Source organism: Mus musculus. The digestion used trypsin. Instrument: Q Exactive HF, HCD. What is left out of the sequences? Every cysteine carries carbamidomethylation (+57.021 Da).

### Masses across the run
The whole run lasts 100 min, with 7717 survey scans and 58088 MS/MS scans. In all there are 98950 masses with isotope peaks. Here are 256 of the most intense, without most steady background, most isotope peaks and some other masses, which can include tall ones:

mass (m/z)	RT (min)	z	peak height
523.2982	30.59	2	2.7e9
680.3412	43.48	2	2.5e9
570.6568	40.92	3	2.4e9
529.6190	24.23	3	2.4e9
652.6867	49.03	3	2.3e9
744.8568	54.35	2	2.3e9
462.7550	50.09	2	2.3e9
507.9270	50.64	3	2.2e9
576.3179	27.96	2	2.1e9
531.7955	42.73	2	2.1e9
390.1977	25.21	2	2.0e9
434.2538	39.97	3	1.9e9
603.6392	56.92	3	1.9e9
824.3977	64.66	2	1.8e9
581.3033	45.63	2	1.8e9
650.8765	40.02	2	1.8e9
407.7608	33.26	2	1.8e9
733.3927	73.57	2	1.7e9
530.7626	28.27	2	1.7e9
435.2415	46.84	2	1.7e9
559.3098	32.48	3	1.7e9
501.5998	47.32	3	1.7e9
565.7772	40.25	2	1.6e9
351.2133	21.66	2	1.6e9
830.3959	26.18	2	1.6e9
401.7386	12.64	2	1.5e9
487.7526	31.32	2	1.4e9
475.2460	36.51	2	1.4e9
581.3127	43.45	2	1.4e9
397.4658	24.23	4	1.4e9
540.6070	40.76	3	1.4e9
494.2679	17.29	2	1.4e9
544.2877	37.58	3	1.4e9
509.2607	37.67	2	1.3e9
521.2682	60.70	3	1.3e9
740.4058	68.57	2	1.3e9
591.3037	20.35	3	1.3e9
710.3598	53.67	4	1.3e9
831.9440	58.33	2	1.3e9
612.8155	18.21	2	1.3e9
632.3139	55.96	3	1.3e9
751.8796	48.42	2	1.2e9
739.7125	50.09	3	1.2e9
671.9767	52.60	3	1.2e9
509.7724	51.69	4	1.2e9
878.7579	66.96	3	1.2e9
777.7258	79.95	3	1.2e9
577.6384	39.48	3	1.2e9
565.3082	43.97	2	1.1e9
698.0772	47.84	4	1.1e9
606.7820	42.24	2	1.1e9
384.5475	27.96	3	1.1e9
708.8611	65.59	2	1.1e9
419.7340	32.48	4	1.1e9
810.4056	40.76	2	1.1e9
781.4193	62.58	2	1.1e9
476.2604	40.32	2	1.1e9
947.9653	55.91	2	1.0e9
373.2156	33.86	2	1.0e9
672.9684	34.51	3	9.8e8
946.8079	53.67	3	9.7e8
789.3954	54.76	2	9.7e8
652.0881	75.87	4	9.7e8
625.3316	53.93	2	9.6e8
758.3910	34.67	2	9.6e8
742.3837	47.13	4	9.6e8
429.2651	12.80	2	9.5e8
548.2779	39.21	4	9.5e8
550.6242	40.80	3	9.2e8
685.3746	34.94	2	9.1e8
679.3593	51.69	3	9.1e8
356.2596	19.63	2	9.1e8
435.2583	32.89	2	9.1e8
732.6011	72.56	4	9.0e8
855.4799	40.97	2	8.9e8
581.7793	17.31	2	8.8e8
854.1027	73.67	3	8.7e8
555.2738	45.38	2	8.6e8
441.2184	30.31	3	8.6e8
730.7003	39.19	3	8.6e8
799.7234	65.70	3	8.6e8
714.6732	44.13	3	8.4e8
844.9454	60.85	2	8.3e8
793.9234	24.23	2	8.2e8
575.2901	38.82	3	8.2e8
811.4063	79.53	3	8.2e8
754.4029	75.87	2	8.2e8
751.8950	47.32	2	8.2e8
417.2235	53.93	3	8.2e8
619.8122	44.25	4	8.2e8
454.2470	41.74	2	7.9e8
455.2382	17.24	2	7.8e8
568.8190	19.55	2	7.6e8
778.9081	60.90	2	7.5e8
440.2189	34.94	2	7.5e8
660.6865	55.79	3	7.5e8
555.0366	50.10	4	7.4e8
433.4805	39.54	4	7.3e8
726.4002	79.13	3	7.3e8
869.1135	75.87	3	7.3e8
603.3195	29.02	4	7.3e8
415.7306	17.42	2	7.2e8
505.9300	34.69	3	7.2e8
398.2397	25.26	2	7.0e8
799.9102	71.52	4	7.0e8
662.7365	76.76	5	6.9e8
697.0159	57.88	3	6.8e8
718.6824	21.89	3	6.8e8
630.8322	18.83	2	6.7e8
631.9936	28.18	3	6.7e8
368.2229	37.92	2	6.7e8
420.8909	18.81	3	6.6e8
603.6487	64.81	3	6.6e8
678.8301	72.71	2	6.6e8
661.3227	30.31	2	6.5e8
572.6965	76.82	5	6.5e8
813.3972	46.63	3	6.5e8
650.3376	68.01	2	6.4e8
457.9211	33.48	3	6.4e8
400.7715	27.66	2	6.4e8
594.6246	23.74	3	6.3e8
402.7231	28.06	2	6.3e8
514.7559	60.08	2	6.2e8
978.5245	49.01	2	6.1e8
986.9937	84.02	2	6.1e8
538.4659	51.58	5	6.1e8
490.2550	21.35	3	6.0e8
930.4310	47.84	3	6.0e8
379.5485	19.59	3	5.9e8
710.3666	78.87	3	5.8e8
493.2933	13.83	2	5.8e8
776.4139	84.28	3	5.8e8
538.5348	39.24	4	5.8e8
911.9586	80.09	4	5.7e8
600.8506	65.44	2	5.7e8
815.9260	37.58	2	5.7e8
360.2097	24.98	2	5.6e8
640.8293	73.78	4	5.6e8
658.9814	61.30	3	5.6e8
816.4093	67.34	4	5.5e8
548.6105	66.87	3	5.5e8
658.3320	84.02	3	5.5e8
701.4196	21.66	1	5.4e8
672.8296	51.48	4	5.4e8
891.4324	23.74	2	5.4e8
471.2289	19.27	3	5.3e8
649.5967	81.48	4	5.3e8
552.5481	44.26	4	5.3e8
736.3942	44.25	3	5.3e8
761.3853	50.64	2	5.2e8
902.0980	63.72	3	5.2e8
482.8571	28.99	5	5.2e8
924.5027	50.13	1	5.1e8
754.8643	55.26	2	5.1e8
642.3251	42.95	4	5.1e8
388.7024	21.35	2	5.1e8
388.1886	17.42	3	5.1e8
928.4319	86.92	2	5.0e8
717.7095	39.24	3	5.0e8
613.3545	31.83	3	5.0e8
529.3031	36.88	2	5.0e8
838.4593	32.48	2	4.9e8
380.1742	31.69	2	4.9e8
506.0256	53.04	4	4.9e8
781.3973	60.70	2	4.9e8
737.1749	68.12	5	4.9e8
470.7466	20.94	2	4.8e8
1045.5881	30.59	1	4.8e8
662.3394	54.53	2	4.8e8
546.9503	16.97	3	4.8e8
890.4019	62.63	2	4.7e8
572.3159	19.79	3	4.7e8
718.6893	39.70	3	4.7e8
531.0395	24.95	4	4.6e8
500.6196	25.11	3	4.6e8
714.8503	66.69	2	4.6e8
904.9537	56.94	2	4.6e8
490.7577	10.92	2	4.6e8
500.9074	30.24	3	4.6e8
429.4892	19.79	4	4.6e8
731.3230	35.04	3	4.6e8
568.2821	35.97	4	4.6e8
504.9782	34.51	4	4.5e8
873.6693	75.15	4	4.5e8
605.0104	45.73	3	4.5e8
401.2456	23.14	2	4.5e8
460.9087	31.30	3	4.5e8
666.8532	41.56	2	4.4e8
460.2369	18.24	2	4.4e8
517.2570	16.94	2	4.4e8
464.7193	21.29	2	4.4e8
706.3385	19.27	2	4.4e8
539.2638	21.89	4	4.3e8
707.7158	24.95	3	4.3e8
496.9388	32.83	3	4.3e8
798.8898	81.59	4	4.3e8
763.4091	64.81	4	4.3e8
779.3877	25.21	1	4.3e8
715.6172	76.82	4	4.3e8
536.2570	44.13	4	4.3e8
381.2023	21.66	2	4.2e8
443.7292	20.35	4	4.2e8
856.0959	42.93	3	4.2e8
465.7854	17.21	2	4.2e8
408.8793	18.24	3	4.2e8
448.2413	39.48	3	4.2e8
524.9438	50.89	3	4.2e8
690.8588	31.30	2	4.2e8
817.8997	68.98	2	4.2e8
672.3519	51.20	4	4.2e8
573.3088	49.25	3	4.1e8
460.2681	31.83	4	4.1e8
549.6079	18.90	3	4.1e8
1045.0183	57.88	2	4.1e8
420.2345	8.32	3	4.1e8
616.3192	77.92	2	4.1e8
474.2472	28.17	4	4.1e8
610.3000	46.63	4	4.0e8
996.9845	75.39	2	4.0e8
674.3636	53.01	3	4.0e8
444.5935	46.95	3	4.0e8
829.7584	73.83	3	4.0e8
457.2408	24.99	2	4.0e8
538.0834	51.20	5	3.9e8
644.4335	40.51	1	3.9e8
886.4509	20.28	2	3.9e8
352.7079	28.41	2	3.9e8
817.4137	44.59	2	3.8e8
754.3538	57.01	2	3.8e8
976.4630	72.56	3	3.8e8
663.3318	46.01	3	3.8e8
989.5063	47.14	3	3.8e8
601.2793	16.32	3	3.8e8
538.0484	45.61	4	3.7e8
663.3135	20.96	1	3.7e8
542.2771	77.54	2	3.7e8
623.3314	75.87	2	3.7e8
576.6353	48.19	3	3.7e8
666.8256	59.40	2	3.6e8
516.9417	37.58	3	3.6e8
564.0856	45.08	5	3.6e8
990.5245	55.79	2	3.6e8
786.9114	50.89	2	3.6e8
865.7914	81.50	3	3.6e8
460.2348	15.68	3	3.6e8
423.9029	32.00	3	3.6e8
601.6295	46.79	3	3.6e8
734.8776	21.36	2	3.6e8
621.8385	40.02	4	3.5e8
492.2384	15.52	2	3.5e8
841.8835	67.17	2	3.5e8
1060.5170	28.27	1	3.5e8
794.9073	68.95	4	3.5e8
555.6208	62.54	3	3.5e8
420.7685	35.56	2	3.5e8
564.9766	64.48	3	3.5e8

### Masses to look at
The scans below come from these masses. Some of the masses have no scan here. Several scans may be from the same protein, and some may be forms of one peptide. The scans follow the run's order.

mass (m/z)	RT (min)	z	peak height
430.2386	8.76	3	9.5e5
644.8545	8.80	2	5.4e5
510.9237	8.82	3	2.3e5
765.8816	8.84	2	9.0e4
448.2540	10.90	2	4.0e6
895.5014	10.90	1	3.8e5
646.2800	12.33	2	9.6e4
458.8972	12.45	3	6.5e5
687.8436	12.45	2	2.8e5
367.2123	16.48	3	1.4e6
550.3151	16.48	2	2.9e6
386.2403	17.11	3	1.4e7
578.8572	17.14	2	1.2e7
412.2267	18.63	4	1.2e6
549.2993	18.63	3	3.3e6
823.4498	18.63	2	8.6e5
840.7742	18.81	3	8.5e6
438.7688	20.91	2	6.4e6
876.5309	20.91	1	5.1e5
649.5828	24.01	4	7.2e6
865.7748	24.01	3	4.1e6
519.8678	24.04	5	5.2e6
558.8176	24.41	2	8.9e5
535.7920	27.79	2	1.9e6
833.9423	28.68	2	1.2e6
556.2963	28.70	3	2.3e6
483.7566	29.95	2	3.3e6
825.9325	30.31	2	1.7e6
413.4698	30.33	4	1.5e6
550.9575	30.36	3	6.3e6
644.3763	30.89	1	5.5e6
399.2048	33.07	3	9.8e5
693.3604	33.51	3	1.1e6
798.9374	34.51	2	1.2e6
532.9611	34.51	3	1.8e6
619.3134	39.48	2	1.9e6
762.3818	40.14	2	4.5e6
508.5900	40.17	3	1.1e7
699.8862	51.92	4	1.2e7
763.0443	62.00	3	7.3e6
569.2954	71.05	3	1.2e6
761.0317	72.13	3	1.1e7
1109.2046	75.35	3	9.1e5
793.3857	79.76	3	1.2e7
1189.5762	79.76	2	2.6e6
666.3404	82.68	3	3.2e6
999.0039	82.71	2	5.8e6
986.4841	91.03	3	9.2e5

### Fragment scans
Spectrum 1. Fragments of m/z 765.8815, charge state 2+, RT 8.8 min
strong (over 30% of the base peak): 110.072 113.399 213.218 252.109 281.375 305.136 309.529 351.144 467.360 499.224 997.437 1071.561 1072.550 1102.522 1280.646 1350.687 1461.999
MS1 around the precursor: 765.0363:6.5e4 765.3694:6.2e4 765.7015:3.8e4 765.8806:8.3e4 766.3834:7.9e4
First choice: HNAHPTQIYGHQK - tentative
Peak identities: y9 1071.561 | Imm-H 110.072 | b3-H2O 305.136 | b2 252.109 | b10-NH3 1102.522

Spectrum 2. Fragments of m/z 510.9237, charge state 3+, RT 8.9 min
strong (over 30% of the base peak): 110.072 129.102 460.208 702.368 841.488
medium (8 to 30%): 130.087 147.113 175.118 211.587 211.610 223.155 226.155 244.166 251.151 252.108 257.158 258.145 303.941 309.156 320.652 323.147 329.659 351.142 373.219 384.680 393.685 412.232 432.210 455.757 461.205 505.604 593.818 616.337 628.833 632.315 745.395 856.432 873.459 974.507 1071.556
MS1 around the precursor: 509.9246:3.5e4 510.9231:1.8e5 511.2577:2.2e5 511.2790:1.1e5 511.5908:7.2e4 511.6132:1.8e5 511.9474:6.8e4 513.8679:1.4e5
First choice: HNAHPTQIYGHQK - confident
Peak identities: Imm-H 110.072 | y1-H2O 129.102 | b4 460.208 | b3 323.147 | y6 745.395 | b7-H2O(2+) 384.680 | y5 632.315 | a4 432.210 | b6-H2O(2+) 320.652 | y2-NH3 258.145 | b7(2+) 393.685 | b2 252.108 | y8 974.507 | b6(2+) 329.659 | y7 873.459 | y1 147.113 | y7-NH3 856.432 | y9 1071.556 | y3 412.232 | y1-NH3 130.087

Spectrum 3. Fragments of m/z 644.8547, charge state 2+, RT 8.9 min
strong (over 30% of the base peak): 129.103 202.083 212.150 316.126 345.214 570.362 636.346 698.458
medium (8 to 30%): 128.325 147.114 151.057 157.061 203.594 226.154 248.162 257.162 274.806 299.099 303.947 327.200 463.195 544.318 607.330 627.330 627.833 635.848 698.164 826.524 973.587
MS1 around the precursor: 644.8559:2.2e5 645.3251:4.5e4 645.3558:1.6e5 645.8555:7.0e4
First choice: SNNFQKPKPTK - confident
Peak identities: y3 345.214 | y5 570.362 | b2 202.083 | precursor-NH3(2+) 636.346 | y6 698.458 | y1-H2O 129.103 | b3 316.126 | y8 973.587 | y9(2+) 544.318 | int. QK 257.162 | y1 147.114 | b3-NH3 299.099 | y3-H2O 327.200 | b4 463.195 | precursor-H2O(2+) 635.848 | int. KP 226.154 | y7 826.524 | y2 248.162

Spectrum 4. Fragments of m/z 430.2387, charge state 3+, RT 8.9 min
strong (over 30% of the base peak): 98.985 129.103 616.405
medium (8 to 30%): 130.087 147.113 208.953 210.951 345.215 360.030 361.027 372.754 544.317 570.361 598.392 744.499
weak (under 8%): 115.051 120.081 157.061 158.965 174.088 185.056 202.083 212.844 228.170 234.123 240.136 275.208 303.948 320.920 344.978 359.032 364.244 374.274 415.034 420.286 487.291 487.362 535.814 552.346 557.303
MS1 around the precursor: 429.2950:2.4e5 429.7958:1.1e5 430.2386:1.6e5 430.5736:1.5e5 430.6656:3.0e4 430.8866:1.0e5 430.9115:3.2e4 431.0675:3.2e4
Same neutral mass as scan 3, in a different charge state and at about the same time. Recurring here: that scan's b2, y1, y3, y5 and y9(2+).
First choice: SNNFQKPKPTK - confident
Peak identities: y1-H2O 129.103 | y1 147.113 | y5 570.361 | y3 345.215 | y9(2+) 544.317 | y1-NH3 130.087 | Imm-F 120.081 | b2 202.083 | a2 174.088 | y5-H2O 552.346 | b2-NH3 185.056 | y8(2+) 487.291

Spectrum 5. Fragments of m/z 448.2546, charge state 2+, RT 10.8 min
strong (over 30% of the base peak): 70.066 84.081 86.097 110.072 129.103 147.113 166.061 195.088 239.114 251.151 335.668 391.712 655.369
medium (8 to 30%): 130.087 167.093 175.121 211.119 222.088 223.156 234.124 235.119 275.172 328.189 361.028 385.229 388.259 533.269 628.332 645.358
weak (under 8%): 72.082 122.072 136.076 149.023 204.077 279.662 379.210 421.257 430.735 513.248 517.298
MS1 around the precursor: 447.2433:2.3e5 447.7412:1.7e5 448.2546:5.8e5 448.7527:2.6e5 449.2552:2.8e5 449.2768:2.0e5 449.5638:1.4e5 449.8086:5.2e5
First choice: LHQELGAK - confident
Peak identities: y7(2+) 391.712 | y1-H2O 129.103 | b2 251.151 | Imm-H 110.072 | Imm-K-NH3 84.081 | Imm-L/I 86.097 | y1 147.113 | a2 223.156 | y1-NH3 130.087 | y6 645.358 | y6-NH3 628.332 | y4 388.259 | y3 275.172 | y5 517.298 | b3 379.210

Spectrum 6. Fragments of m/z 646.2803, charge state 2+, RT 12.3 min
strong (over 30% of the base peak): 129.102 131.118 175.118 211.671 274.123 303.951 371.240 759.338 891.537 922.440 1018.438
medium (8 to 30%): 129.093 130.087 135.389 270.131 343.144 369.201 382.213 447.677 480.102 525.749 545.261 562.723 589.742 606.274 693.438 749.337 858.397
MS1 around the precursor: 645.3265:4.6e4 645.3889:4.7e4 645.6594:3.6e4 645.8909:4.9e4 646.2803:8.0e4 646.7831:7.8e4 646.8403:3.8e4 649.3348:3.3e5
First choice: LCCVSSTDHGR - confident
Peak identities: y9 1018.438 | y7 759.338 | y1 175.118 | b2 274.123 | y8 858.397 | y3 369.201 | y10(2+) 589.742

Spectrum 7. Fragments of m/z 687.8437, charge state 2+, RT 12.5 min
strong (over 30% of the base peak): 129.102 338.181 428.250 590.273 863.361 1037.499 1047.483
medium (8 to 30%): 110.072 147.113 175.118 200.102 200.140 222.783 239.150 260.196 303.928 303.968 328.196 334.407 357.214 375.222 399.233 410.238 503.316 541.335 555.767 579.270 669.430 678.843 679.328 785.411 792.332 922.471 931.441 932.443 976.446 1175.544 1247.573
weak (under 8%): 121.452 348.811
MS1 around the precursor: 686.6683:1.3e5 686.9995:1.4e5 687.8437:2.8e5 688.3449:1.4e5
First choice: KAQALASDHDYR - confident
Peak identities: y2 338.181 | y7 863.361 | y4 590.273 | b10 1037.499 | y9 1047.483 | y8 976.446 | y6 792.332 | int. AQ 200.102 | b4 399.233 | precursor-NH3(2+) 679.328 | b8 785.411 | Imm-H 110.072 | b2 200.140 | precursor-H2O(2+) 678.843 | y10 1175.544 | b3 328.196 | y10-H2O(2+) 579.270 | b9 922.471 | y1 175.118

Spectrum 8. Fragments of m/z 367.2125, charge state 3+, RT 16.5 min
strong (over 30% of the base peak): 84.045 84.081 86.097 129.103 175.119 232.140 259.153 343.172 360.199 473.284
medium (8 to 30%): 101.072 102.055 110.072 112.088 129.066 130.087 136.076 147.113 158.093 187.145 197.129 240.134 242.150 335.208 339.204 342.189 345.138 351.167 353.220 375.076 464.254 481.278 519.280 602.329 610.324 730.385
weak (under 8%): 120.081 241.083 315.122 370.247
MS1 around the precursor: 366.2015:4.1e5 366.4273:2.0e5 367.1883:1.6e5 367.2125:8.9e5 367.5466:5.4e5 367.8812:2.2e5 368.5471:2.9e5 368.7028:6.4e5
First choice: QKLQELQGR - confident
Peak identities: Imm-L/I 86.097 | y3 360.199 | y2 232.140 | Imm-K-NH3 84.081 | Imm-E-H2O 84.045 | y1 175.119 | y4 473.284 | y3-NH3 343.172 | a1 101.072 | b2-NH3 240.134 | y5 602.329 | b3-NH3 353.220 | Imm-E 102.055 | b5-NH3 610.324 | y1-NH3 158.093 | y6 730.385 | Imm-R-NH3 112.088 | b4-NH3 481.278 | y3-H2O 342.189 | int. LQ 242.150 | b3 370.247 | b2-H2O(2+) 120.081

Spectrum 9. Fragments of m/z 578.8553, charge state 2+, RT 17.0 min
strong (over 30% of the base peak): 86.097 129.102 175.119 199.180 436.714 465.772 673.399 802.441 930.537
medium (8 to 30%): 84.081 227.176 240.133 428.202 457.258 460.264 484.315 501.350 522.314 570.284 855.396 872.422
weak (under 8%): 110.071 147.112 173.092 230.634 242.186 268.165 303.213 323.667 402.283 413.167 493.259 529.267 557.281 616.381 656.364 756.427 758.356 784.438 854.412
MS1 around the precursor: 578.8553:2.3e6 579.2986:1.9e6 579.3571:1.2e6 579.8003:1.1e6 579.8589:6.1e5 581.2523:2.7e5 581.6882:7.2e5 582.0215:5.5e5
First choice: LIKEGDVVKR - confident
Peak identities: y8(2+) 465.772 | y7 802.441 | y8 930.537 | a2 199.180 | Imm-L/I 86.097 | y6 673.399 | y1 175.119 | Imm-K-NH3 84.081 | y8-NH3(2+) 457.258 | y9(2+) 522.314 | y4 501.350 | b2 227.176 | b4 484.315 | int. IK 242.186 | y7-H2O 784.438 | y3 402.283 | y2 303.213 | y5 616.381 | b6 656.364

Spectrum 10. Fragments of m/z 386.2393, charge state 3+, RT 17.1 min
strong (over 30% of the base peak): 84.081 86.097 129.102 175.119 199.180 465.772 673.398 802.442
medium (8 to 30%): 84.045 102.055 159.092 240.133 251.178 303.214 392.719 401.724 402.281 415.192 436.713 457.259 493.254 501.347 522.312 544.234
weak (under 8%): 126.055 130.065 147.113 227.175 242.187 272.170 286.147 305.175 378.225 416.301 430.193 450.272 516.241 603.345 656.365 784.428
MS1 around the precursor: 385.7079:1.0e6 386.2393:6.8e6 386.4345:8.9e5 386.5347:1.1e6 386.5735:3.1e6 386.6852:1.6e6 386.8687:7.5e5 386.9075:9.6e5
The same neutral mass as scan 9, in a different charge state and at about the same time. The peaks in common include scan 9's y1, y2, y3, y4, y6, y7, y8(2+) and y9(2+).
First choice: LIKEGDVVKR - confident
Peak identities: Imm-L/I 86.097 | y8(2+) 465.772 | y7 802.442 | a2 199.180 | Imm-K-NH3 84.081 | y1 175.119 | y6 673.398 | y2 303.214 | y3 402.281 | Imm-E-H2O 84.045 | y8-NH3(2+) 457.259 | y4 501.347 | y4(2+) 251.178 | y7(2+) 401.724 | y9(2+) 522.312 | y7-H2O(2+) 392.719 | Imm-E 102.055 | b2 227.175 | int. KEGD 430.193 | y7-H2O 784.428 | b6 656.365 | int. IK 242.187

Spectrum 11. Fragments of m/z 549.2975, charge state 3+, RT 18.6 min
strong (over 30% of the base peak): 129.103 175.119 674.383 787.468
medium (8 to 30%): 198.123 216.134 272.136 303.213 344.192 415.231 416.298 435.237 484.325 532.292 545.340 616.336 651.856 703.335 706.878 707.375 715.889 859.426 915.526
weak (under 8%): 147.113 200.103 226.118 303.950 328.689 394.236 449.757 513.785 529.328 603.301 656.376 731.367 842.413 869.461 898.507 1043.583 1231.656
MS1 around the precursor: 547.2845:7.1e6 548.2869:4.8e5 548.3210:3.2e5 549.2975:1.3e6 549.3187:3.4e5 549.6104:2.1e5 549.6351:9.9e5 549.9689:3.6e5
First choice: SKQASTQQIEELKR - fairly confident
Peak identities: y5 674.383 | y6 787.468 | y1 175.119 | y12-NH3(2+) 707.375 | b2 216.134 | y7 915.526 | y4 545.340 | y12-H2O(2+) 706.878 | y11(2+) 651.856 | y12(2+) 715.889 | b3 344.192 | y3 416.298 | y10(2+) 616.336 | b8 859.426 | b4 415.231 | y2 303.213 | b2-H2O 198.123 | y10 1231.656 | b7 731.367 | y8-NH3(2+) 513.785 | y7-NH3 898.507 | y5-H2O 656.376 | int. QA 200.103 | y7-NH3(2+) 449.757 | y5-H2O(2+) 328.689 | y8 1043.583 | y6(2+) 394.236

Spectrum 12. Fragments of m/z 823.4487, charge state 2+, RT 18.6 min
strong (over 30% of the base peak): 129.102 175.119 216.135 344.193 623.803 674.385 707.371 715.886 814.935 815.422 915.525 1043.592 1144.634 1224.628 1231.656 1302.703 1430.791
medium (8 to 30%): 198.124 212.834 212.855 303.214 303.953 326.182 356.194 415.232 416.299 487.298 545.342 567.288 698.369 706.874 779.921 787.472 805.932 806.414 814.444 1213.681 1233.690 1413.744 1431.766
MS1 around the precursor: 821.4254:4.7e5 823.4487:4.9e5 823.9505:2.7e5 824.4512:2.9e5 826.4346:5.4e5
The same neutral mass as scan 11, at another charge and at about the same time. The peaks in common include that scan's y3, y4, y5, y6, y7, y8, y10 and y12(2+).
First choice: SKQASTQQIEELKR - confident
Peak identities: y10 1231.656 | y11 1302.703 | b3 344.193 | y12-NH3(2+) 707.371 | y1 175.119 | b2 216.135 | y9 1144.634 | precursor-NH3(2+) 814.935 | y5 674.385 | y12(2+) 715.886 | y8 1043.592 | y7 915.525 | y6 787.472 | y12-H2O(2+) 706.874 | b3-H2O 326.182 | y4 545.342 | b4 415.232 | y3 416.299 | y2 303.214 | b2-H2O 198.124 | y12-NH3 1413.744 | precursor-H2O(2+) 814.444

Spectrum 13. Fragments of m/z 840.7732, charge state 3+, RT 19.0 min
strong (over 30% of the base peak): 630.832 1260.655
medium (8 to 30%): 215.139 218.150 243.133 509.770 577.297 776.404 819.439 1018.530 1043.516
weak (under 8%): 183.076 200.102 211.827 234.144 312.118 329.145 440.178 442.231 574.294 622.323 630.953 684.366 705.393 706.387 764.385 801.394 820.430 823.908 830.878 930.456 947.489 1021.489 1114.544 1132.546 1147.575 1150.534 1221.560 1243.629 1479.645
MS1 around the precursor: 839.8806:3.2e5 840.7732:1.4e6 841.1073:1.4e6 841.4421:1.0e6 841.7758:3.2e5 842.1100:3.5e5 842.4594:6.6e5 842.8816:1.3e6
First choice: unidentified

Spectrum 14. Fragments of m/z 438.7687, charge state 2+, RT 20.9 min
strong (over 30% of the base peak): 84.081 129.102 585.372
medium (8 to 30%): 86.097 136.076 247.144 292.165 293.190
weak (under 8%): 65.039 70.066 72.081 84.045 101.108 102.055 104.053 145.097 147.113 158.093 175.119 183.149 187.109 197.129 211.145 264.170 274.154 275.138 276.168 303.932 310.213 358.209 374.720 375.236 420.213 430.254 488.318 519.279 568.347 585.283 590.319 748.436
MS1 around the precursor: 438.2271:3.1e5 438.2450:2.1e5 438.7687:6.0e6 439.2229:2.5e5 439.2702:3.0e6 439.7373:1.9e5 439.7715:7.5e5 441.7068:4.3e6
First choice: KYPLVTR - confident
Peak identities: y5 585.372 | Imm-K-NH3 84.081 | y5(2+) 293.190 | Imm-L/I 86.097 | b2 292.165 | Imm-Y 136.076 | y3 375.236 | y6 748.436 | b2-H2O 274.154 | Imm-P 70.066 | y1 175.119 | y4 488.318 | Imm-V 72.081 | int. PL 211.145 | b2-NH3 275.138 | a1 101.108 | int. PL-CO 183.149 | y6(2+) 374.720 | y5-NH3 568.347 | precursor-NH3(2+) 430.254 | int. PLV 310.213 | y2 276.168 | y3-NH3 358.209 | a2 264.170 | y1-NH3 158.093

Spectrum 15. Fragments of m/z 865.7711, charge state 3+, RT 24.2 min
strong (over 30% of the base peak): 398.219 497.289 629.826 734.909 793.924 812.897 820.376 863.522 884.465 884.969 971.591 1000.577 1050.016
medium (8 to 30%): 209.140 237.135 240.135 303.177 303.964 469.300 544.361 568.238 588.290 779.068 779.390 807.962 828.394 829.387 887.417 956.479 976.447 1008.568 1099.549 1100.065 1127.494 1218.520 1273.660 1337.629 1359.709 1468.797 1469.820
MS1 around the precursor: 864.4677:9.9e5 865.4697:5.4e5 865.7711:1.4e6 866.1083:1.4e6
First choice: LFHVSEDPSDPNEKHPNLVHKR - fairly confident
Peak identities: b3 398.219 | y7 863.522 | y12(2+) 734.909 | y15(2+) 13C 884.969 | y15(2+) 884.465 | y8 1000.577 | b4 497.289 | y18(2+) 1050.016 | b7 828.394 | b10 1127.494 | int. HV 237.135 | int. HV-CO 209.140 | y19(2+) 1099.549 | y12 1468.797

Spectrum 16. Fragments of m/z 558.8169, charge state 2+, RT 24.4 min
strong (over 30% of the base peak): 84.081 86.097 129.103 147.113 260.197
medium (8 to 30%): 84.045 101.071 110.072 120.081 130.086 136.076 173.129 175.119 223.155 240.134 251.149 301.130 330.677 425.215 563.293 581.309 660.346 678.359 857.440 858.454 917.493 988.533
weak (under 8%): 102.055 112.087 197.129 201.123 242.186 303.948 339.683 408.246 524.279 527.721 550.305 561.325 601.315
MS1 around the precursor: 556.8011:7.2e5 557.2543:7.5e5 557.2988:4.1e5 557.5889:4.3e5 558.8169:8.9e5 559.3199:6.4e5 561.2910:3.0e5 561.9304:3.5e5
First choice: KANELVSDIK - confident
Peak identities: y1-H2O 129.103 | Imm-K-NH3 84.081 | y2 260.197 | Imm-L/I 86.097 | y1 147.113 | y1-NH3 130.086 | b8 857.440 | Imm-E-H2O 84.045 | b4-H2O 425.215 | y8 917.493 | y9 988.533 | y2-H2O 242.186 | Imm-E 102.055 | precursor-NH3(2+) 550.305 | y5 561.325

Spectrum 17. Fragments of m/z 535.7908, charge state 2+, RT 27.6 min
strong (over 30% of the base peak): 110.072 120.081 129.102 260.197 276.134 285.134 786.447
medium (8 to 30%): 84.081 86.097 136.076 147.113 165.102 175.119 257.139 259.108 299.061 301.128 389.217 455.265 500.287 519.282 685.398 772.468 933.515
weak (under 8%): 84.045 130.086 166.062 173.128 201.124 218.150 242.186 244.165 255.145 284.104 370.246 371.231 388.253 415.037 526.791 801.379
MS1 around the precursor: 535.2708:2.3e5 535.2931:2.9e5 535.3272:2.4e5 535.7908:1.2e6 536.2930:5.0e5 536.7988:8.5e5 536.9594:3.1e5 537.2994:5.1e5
First choice: HFTSNVLPR - confident
Peak identities: Imm-H 110.072 | y7 786.447 | Imm-F 120.081 | b2 285.134 | a2 257.139 | y8 933.515 | Imm-L/I 86.097 | y1 175.119 | y6 685.398 | precursor-H2O(2+) 526.791 | y2-NH3 255.145

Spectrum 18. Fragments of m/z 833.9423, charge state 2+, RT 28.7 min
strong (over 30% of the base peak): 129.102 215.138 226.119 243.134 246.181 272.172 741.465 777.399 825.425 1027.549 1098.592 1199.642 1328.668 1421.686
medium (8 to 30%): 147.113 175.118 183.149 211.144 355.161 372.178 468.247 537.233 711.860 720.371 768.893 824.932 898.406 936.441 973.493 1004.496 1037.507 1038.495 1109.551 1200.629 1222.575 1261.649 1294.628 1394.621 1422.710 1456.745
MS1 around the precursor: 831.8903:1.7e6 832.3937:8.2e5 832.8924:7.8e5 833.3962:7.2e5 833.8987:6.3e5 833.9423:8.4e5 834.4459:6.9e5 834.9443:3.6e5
First choice: LPQETAGNDRPIEVK - confident
Peak identities: y14(2+) 777.399 | y11 1199.642 | y1-H2O 129.102 | y10 1098.592 | precursor-NH3(2+) 825.425 | y9 1027.549 | int. PQ 226.119 | b13 1421.686 | y12 1328.668 | y6 741.465 | y2 246.181 | y13 1456.745 | y13-NH3(2+) 720.371 | y1 147.113 | b4 468.247 | precursor-H2O(2+) 824.932 | a2 183.149 | int. PQE 355.161 | y14-NH3(2+) 768.893 | b2 211.144
Apparently also in the isolation window: LEEAGGATSAQIEM(+15.99)NK [z=2] - b2 243.134 | b3 372.178 | y4 537.233 | y8 936.441 | y12 1222.575

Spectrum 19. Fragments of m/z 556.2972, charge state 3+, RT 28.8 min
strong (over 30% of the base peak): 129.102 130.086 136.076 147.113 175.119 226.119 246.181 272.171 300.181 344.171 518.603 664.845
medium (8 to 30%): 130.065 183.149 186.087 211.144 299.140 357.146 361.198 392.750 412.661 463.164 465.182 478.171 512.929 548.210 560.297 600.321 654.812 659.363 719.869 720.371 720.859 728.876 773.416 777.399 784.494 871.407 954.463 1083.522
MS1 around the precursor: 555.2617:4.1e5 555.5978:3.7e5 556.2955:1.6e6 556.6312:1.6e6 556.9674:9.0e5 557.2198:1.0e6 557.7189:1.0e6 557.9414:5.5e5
Same neutral mass as scan 18, at another charge and at about the same time. Recurring here: scan 18's b2, y1, y2 and y14(2+).
First choice: LPQETAGNDRPIEVK - fairly confident
Peak identities: y1-H2O 129.102 | y14(3+) 518.603 | y1 147.113 | y2 246.181 | y12(2+) 664.845 | y1-NH3 130.086 | a2 183.149 | y13(2+) 728.876 | y13-H2O(2+) 13C 720.371 | y11(2+) 600.321 | b2 211.144 | y14(2+) 777.399 | y13-H2O(2+) 719.869

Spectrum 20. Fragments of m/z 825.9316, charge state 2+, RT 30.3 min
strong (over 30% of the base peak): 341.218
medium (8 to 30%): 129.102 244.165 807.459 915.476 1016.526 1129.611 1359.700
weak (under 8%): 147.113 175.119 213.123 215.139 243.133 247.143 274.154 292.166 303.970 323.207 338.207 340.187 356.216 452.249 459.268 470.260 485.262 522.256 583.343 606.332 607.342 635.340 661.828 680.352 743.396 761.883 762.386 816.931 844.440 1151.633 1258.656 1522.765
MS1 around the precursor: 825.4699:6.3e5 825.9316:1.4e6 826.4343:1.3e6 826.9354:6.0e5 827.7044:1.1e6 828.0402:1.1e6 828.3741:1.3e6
First choice: KYTEITATHFQGVR - confident
Peak identities: y9 1016.526 | y12 1359.700 | y8 915.476 | y10 1129.611 | y7 844.440 | y11 1258.656 | y6 743.396 | precursor-H2O(2+) 816.931 | a5 607.342 | y12(2+) 680.352 | y13 1522.765 | y5 606.332 | b5 635.340 | y1 175.119 | b2 292.166 | y13(2+) 13C 762.386 | y13(2+) 761.883 | b4 522.256 | y4 459.268 | b2-H2O 274.154

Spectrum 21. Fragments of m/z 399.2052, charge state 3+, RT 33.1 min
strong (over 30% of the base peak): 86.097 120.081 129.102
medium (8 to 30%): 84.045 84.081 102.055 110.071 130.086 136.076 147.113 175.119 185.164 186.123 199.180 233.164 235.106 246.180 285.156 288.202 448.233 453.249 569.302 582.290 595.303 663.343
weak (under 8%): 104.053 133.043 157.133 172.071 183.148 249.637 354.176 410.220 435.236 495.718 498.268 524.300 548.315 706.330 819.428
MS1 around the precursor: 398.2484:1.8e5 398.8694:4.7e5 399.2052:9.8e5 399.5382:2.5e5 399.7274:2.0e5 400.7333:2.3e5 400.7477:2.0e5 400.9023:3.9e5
First choice: EGGKVEFCIR via the M+1 peak - fairly confident
Peak identities: Imm-F 120.081 | Imm-L/I 86.097 | Imm-K-NH3 84.081 | y3 448.233 | y1 175.119 | Imm-E-H2O 84.045 | y2 288.202 | y4 595.303 | a1 102.055 | b5-H2O 453.249 | int. GK 186.123 | b6-H2O 582.290 | b4-H2O 354.176 | Imm-C(cam) 133.043 | y5-H2O 706.330

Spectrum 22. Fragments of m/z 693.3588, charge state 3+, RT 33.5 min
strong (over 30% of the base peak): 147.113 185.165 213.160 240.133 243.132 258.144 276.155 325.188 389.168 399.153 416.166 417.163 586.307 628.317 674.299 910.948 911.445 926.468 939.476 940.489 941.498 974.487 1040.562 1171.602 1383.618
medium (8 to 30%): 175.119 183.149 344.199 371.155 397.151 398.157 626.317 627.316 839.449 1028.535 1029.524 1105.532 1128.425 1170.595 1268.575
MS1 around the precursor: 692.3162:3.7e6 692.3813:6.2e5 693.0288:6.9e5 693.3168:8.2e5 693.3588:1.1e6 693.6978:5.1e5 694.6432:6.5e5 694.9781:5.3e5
First choice: KKPLNIDYMGEDQLREK via the M+1 peak - doubtful or KKPLN(+0.98)IDYMGEDQLREK - doubtful
The extra dalton could be deamidation or an isotope peak.
Peak identities, taking the likeliest candidate: y15(2+) 13C 911.445 | y2 276.155 | y2-H2O 258.144 | y15(2+) 910.948 | y1 147.113 | y8 974.487 | y11 1383.618 | int. PLN 325.188 | y9 1105.532 | y10 1268.575

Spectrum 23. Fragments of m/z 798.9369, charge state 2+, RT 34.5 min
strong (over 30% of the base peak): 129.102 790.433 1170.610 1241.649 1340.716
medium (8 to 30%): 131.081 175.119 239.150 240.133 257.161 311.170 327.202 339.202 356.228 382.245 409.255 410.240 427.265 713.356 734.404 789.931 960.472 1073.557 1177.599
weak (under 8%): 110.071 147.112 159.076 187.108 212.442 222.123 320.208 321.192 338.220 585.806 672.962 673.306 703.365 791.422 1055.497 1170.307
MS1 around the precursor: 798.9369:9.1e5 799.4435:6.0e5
First choice: QKVAPLGAELQESAR - confident
Peak identities: y11 1170.610 | y12 1241.649 | precursor-H2O(2+) 13C 790.433 | y13 1340.716 | precursor-H2O(2+) 789.931 | b2-H2O 239.150 | b2-NH3 240.133 | b3 356.228 | y9 960.472 | b4-NH3 410.240 | b4-H2O 409.255 | b3-NH3 339.202 | b2 257.161 | b4 427.265 | int. SA-CO 131.081 | y10 1073.557 | y1 175.119 | int. SA 159.076 | y6 703.365 | y11(2+) 585.806 | b3-H2O 338.220

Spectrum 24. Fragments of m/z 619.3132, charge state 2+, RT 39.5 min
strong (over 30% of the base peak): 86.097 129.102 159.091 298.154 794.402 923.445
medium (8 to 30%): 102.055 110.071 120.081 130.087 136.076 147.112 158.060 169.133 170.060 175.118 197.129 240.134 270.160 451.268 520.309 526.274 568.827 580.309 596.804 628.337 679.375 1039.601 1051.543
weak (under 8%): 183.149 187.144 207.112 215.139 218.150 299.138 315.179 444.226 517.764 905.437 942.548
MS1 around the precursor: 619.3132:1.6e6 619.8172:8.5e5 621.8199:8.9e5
First choice: WKEDVELYR - confident
Peak identities: y7 923.445 | Imm-L/I 86.097 | Imm-W 159.091 | b2-NH3 298.154 | y6 794.402 | y5 679.375 | Imm-Y 136.076 | y8(2+) 526.274 | y1 175.118 | y4 580.309 | y8 1051.543 | Imm-E 102.055 | y3 451.268 | b2 315.179 | y7-H2O 905.437 | y8-NH3(2+) 517.764 | b3 444.226

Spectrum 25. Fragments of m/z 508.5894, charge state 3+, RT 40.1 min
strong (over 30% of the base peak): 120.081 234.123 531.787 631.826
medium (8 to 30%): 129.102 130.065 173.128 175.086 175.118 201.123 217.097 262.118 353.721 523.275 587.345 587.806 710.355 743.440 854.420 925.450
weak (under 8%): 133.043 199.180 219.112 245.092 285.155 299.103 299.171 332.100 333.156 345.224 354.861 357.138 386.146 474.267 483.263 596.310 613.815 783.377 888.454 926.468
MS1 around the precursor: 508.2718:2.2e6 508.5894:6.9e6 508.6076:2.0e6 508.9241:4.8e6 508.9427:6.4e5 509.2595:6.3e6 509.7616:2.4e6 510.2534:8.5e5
First choice: NFAEPGSDVYLRR - confident
Peak identities: y9(2+) 531.787 | y11(2+) 631.826 | a2 234.123 | Imm-F 120.081 | y5(2+) 353.721 | y1 175.118 | b2 262.118 | y9-NH3(2+) 523.275 | y10(2+) 596.310 | b3 333.156 | int. PGSD 357.138 | y8(2+) 483.263 | b2-NH3 245.092 | int. FA 219.112
Apparently also in the isolation window: CNGVLEGIR [z=2] - b3 332.100 | y3 345.224 | y4 474.267 | y7 743.440

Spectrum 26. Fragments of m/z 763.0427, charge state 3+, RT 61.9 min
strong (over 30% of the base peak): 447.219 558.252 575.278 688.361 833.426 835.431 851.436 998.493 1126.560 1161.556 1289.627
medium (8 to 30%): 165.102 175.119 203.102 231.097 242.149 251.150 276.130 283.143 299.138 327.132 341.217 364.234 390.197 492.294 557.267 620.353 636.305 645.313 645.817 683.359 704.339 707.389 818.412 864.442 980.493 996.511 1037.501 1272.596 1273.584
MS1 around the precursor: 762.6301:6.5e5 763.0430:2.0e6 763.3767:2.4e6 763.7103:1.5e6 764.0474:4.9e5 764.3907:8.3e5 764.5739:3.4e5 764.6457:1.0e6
First choice: LHLQQSGSFQYYFLQGNEK - confident
Peak identities: y7 835.431 | y6 688.361 | y4 447.219 | y9 1161.556 | b10 1126.560 | b8 851.436 | b8-H2O 833.426 | y5-NH3 558.252 | y5 575.278 | b11 1289.627 | b2 251.150 | b9-H2O 980.493 | b5 620.353 | b11-NH3 1272.596 | b3 364.234 | int. YY-CO 299.138 | b4 492.294 | y5-H2O 557.267 | b11-H2O(2+) 636.305 | int. YY 327.132 | y3 390.197 | b6 707.389 | int. LQ 242.149 | b11(2+) 13C 645.817 | b11(2+) 645.313

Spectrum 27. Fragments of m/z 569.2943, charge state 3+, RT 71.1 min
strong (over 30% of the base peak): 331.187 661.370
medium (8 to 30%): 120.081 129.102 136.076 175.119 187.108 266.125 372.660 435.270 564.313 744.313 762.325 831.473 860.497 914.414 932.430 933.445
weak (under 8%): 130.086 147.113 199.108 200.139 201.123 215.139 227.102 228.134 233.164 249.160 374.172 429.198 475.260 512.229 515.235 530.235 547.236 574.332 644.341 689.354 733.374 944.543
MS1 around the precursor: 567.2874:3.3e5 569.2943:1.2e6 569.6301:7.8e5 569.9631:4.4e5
First choice: HQYTMTLGLPEFIR - confident
Peak identities: y5 661.370 | y5(2+) 331.187 | y7 831.473 | Imm-F 120.081 | b8 932.430 | b6-H2O 744.313 | y1 175.119 | y3 435.270 | Imm-Y 136.076 | y4 564.313 | b6 762.325 | b8-H2O 914.414 | b2 266.125 | b6-H2O(2+) 372.660 | y5-NH3 644.341 | int. PE 227.102 | b4 530.235 | b4-H2O 512.229 | int. TL 215.139 | int. PEF 374.172 | b7-H2O(2+) 429.198 | int. PE-CO 199.108

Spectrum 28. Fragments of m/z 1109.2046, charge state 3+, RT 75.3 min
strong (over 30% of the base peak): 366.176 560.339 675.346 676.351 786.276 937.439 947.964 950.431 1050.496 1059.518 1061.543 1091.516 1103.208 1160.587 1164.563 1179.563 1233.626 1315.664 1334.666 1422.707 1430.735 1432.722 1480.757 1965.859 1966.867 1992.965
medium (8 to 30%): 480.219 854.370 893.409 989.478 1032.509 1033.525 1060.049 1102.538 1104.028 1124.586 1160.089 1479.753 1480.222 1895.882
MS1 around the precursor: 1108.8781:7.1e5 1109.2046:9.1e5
First choice: LDHN(+0.98)TNYFAEAFEHNGRPYSLLVYIPSR via the M+1 peak - doubtful or LDHNTN(+0.98)YFAEAFEHNGRPYSLLVYIPSR via the M+1 peak - doubtful or LDHNTNYFAEAFEHNGRPYSLLVYIPSR via the M+2 peak - doubtful
The extra dalton could be deamidation or an isotope peak.
Peak identities, taking the likeliest candidate: precursor-NH3(3+) 1103.208 | y20(2+) 13C 1160.587 | y21(2+) 1233.626 | y24(2+) 1422.707 | b3 366.176 | y25(2+) 1480.222 | y19(2+) 1124.586 | y20(2+) 1160.089 | y18(2+) 1060.049

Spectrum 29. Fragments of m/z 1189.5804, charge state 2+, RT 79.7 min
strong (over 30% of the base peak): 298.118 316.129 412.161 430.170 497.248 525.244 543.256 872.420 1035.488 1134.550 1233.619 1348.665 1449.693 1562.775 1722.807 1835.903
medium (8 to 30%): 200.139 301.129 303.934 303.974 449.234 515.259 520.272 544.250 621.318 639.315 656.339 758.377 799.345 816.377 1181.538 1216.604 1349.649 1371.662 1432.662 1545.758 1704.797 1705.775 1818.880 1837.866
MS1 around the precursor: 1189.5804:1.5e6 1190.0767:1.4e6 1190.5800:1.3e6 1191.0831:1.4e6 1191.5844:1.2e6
First choice: EWNILCITDVVYNHTATNSK - confident
Peak identities: b3 430.170 | y15 1722.807 | y13 1449.693 | b3-H2O 412.161 | y9 1035.488 | y16 1835.903 | b4 543.256 | y14 1562.775 | y10 1134.550 | b4-H2O 525.244 | y11 1233.619 | b2 316.129 | b2-H2O 298.118 | y8 872.420 | y5 520.272 | y7 758.377 | a4 515.259 | y6 621.318 | y15-NH3 1705.775 | b5 656.339 | y4 449.234 | y13-NH3 1432.662 | b6-NH3 799.345 | b5-NH3 639.315 | y16-NH3 1818.880 | int. WN 301.129 | y15-H2O 1704.797 | y14-NH3 1545.758

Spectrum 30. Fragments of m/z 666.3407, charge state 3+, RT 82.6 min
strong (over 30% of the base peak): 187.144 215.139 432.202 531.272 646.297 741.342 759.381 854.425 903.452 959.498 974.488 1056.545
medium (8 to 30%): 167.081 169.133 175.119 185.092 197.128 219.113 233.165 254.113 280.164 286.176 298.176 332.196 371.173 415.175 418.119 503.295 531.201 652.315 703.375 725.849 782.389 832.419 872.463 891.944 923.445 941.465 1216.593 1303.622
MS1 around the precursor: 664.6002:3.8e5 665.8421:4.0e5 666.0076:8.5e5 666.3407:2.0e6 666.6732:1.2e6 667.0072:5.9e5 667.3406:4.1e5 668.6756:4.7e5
First choice: CPCLPLLSPSLLDVPCR - confident
Peak identities: y5 646.297 | y4 531.272 | y3 432.202 | y6 759.381 | b6 741.342 | y9 1056.545 | y8 959.498 | b7 854.425 | y7 872.463 | b8 941.465 | y1 175.119 | b4 531.201 | y3-NH3 415.175 | int. LSP-H2O 280.164 | int. SP-H2O 167.081 | int. SP 185.092 | b3 418.119 | b8-H2O 923.445 | int. VP 197.128 | int. VP-CO 169.133 | int. PCL 371.173 | int. LSP 298.176

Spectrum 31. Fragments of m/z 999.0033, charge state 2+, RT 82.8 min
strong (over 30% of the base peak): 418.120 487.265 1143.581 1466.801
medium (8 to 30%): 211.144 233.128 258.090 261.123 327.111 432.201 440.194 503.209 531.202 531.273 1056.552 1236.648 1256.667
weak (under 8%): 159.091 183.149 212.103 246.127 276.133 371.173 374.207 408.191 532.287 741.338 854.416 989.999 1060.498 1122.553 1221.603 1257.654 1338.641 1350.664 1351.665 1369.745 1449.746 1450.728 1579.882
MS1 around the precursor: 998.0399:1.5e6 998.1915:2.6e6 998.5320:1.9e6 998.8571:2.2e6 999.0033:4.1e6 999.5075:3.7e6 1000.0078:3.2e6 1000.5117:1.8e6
The same neutral mass as scan 30, in a different charge state and at about the same time. The peaks in common include that scan's b3, b4, b6, b7, y3, y4 and y9.
First choice: CPCLPLLSPSLLDVPCR - confident
Peak identities: y13 1466.801 | b3 418.120 | y10 1143.581 | y9 1056.552 | y4 531.273 | b4 531.202 | y11 1256.667 | b2 258.090 | y3 432.201 | a4 503.209 | int. LP 211.144 | y14 1579.882 | int. PCL 371.173 | y12 1369.745 | int. LP-CO 183.149 | b7 854.416 | precursor-H2O(2+) 989.999 | b6 741.338

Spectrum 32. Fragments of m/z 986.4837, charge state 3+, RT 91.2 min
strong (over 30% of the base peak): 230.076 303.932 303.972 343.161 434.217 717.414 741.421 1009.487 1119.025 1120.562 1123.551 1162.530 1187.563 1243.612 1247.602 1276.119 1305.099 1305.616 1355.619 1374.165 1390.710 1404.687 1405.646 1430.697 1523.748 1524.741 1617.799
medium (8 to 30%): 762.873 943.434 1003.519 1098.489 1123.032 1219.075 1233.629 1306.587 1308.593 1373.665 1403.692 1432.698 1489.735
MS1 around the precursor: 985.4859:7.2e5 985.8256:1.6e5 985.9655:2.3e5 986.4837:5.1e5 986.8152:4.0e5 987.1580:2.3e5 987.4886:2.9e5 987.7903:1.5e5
First choice: NDLQLQVQAEAEGLADAEERCDQLIK via the M+1 peak - fairly confident
Peak identities: b3 343.161 | y14 1617.799 | b2 230.076 | b25(2+) 1405.646 | b21-NH3(2+) 1162.530 | y22(2+) 1243.612 | y18(2+) 1009.487 | y20(2+) 1123.032

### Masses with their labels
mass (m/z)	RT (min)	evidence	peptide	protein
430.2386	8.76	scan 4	SNNFQKPKPTK	Myh8
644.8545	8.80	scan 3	SNNFQKPKPTK	Myh8
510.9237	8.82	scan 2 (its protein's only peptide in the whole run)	HNAHPTQIYGHQK	Clcn1 (rests on one peptide)
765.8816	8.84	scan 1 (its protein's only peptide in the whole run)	HNAHPTQIYGHQK (uncertain)	Clcn1, if the peptide is right (rests on one peptide)
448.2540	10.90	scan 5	LHQELGAK	Agl
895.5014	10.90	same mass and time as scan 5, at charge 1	LHQELGAK	Agl
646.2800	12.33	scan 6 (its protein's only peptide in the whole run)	LCCVSSTDHGR	Neu2 (rests on one peptide)
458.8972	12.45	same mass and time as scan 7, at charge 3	KAQALASDHDYR	Nrap
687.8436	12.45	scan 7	KAQALASDHDYR	Nrap
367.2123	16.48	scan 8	QKLQELQGR	Apoa1
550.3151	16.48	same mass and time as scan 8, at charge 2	QKLQELQGR	Apoa1
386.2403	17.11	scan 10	LIKEGDVVKR	Atp5f1a
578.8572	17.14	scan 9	LIKEGDVVKR	Atp5f1a
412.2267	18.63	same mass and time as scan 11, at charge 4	SKQASTQQIEELKR	Myh8
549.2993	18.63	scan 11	SKQASTQQIEELKR	Myh8
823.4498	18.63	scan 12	SKQASTQQIEELKR	Myh8
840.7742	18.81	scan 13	unlabelled	-
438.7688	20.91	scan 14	KYPLVTR	Agl
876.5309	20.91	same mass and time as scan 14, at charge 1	KYPLVTR	Agl
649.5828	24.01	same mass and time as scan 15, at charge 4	LFHVSEDPSDPNEKHPNLVHKR	Agl
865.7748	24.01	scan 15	LFHVSEDPSDPNEKHPNLVHKR	Agl
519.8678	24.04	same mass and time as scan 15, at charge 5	LFHVSEDPSDPNEKHPNLVHKR	Agl
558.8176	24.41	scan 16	KANELVSDIK	Nrap
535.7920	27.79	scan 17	HFTSNVLPR	Gbe1
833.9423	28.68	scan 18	LPQETAGNDRPIEVK	Ppp1r3a
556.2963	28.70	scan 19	LPQETAGNDRPIEVK	Ppp1r3a
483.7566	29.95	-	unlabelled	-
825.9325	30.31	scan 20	KYTEITATHFQGVR	Agl
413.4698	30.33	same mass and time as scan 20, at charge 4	KYTEITATHFQGVR	Agl
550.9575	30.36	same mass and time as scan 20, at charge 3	KYTEITATHFQGVR	Agl
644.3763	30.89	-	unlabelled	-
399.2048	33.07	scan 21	EGGKVEFCIR via the M+1 peak	Ppp1r3a
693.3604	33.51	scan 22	KKPLNIDYMGEDQLREK via the M+1 peak (only a guess)	Tnnt1, if the peptide is right
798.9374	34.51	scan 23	QKVAPLGAELQESAR	Apoa1
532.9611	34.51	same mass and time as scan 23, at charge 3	QKVAPLGAELQESAR	Apoa1
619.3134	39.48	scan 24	WKEDVELYR	Apoa1
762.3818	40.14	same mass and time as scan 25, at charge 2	NFAEPGSDVYLRR	Agl
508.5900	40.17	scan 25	NFAEPGSDVYLRR	Agl
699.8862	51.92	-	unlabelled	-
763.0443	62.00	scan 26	LHLQQSGSFQYYFLQGNEK	Agl
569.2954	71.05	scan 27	HQYTMTLGLPEFIR	Nrap
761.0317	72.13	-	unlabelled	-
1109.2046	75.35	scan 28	LDHN(+0.98)TNYFAEAFEHNGRPYSLLVYIPSR via the M+1 peak (only a guess)	Gbe1, if the peptide is right
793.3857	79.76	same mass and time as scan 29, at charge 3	EWNILCITDVVYNHTATNSK	Agl
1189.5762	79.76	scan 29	EWNILCITDVVYNHTATNSK	Agl
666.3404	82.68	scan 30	CPCLPLLSPSLLDVPCR	Agl
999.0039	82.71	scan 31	CPCLPLLSPSLLDVPCR	Agl
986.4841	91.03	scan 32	NDLQLQVQAEAEGLADAEERCDQLIK via the M+1 peak	Myh2

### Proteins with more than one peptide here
- Scans 3, 4, 11 and 12: 2 peptides of Myosin-8 (Myh8, P13542). These scans cover residues 563-573 and 1307-1320 of its 1937 residues.
- Scans 5, 14, 15, 20, 25, 26, 29, 30 and 31: 8 peptides of Glycogen debranching enzyme (Agl, F8VPN4). These scans cover residues 83-101, 207-226, 422-428, 470-482, 511-524, 708-715, 1053-1069 and 1338-1359 of its 1532 residues.
- Scans 7, 16 and 27: 3 peptides of Nebulin-related-anchoring protein (Nrap, Q80XB4). These scans cover residues 321-330, 1243-1256 and 1368-1379 of its 1728 residues.
- Scans 8, 23 and 24: 3 peptides of Apolipoprotein A-I (Apoa1, Q00623). These scans cover residues 131-163 of its 264 residues.
- Scans 18, 19 and 21: 2 peptides of Protein phosphatase 1 regulatory subunit 3A (Ppp1r3a, Q99MR9). These scans cover residues 202-211 and 732-746 of its 1089 residues.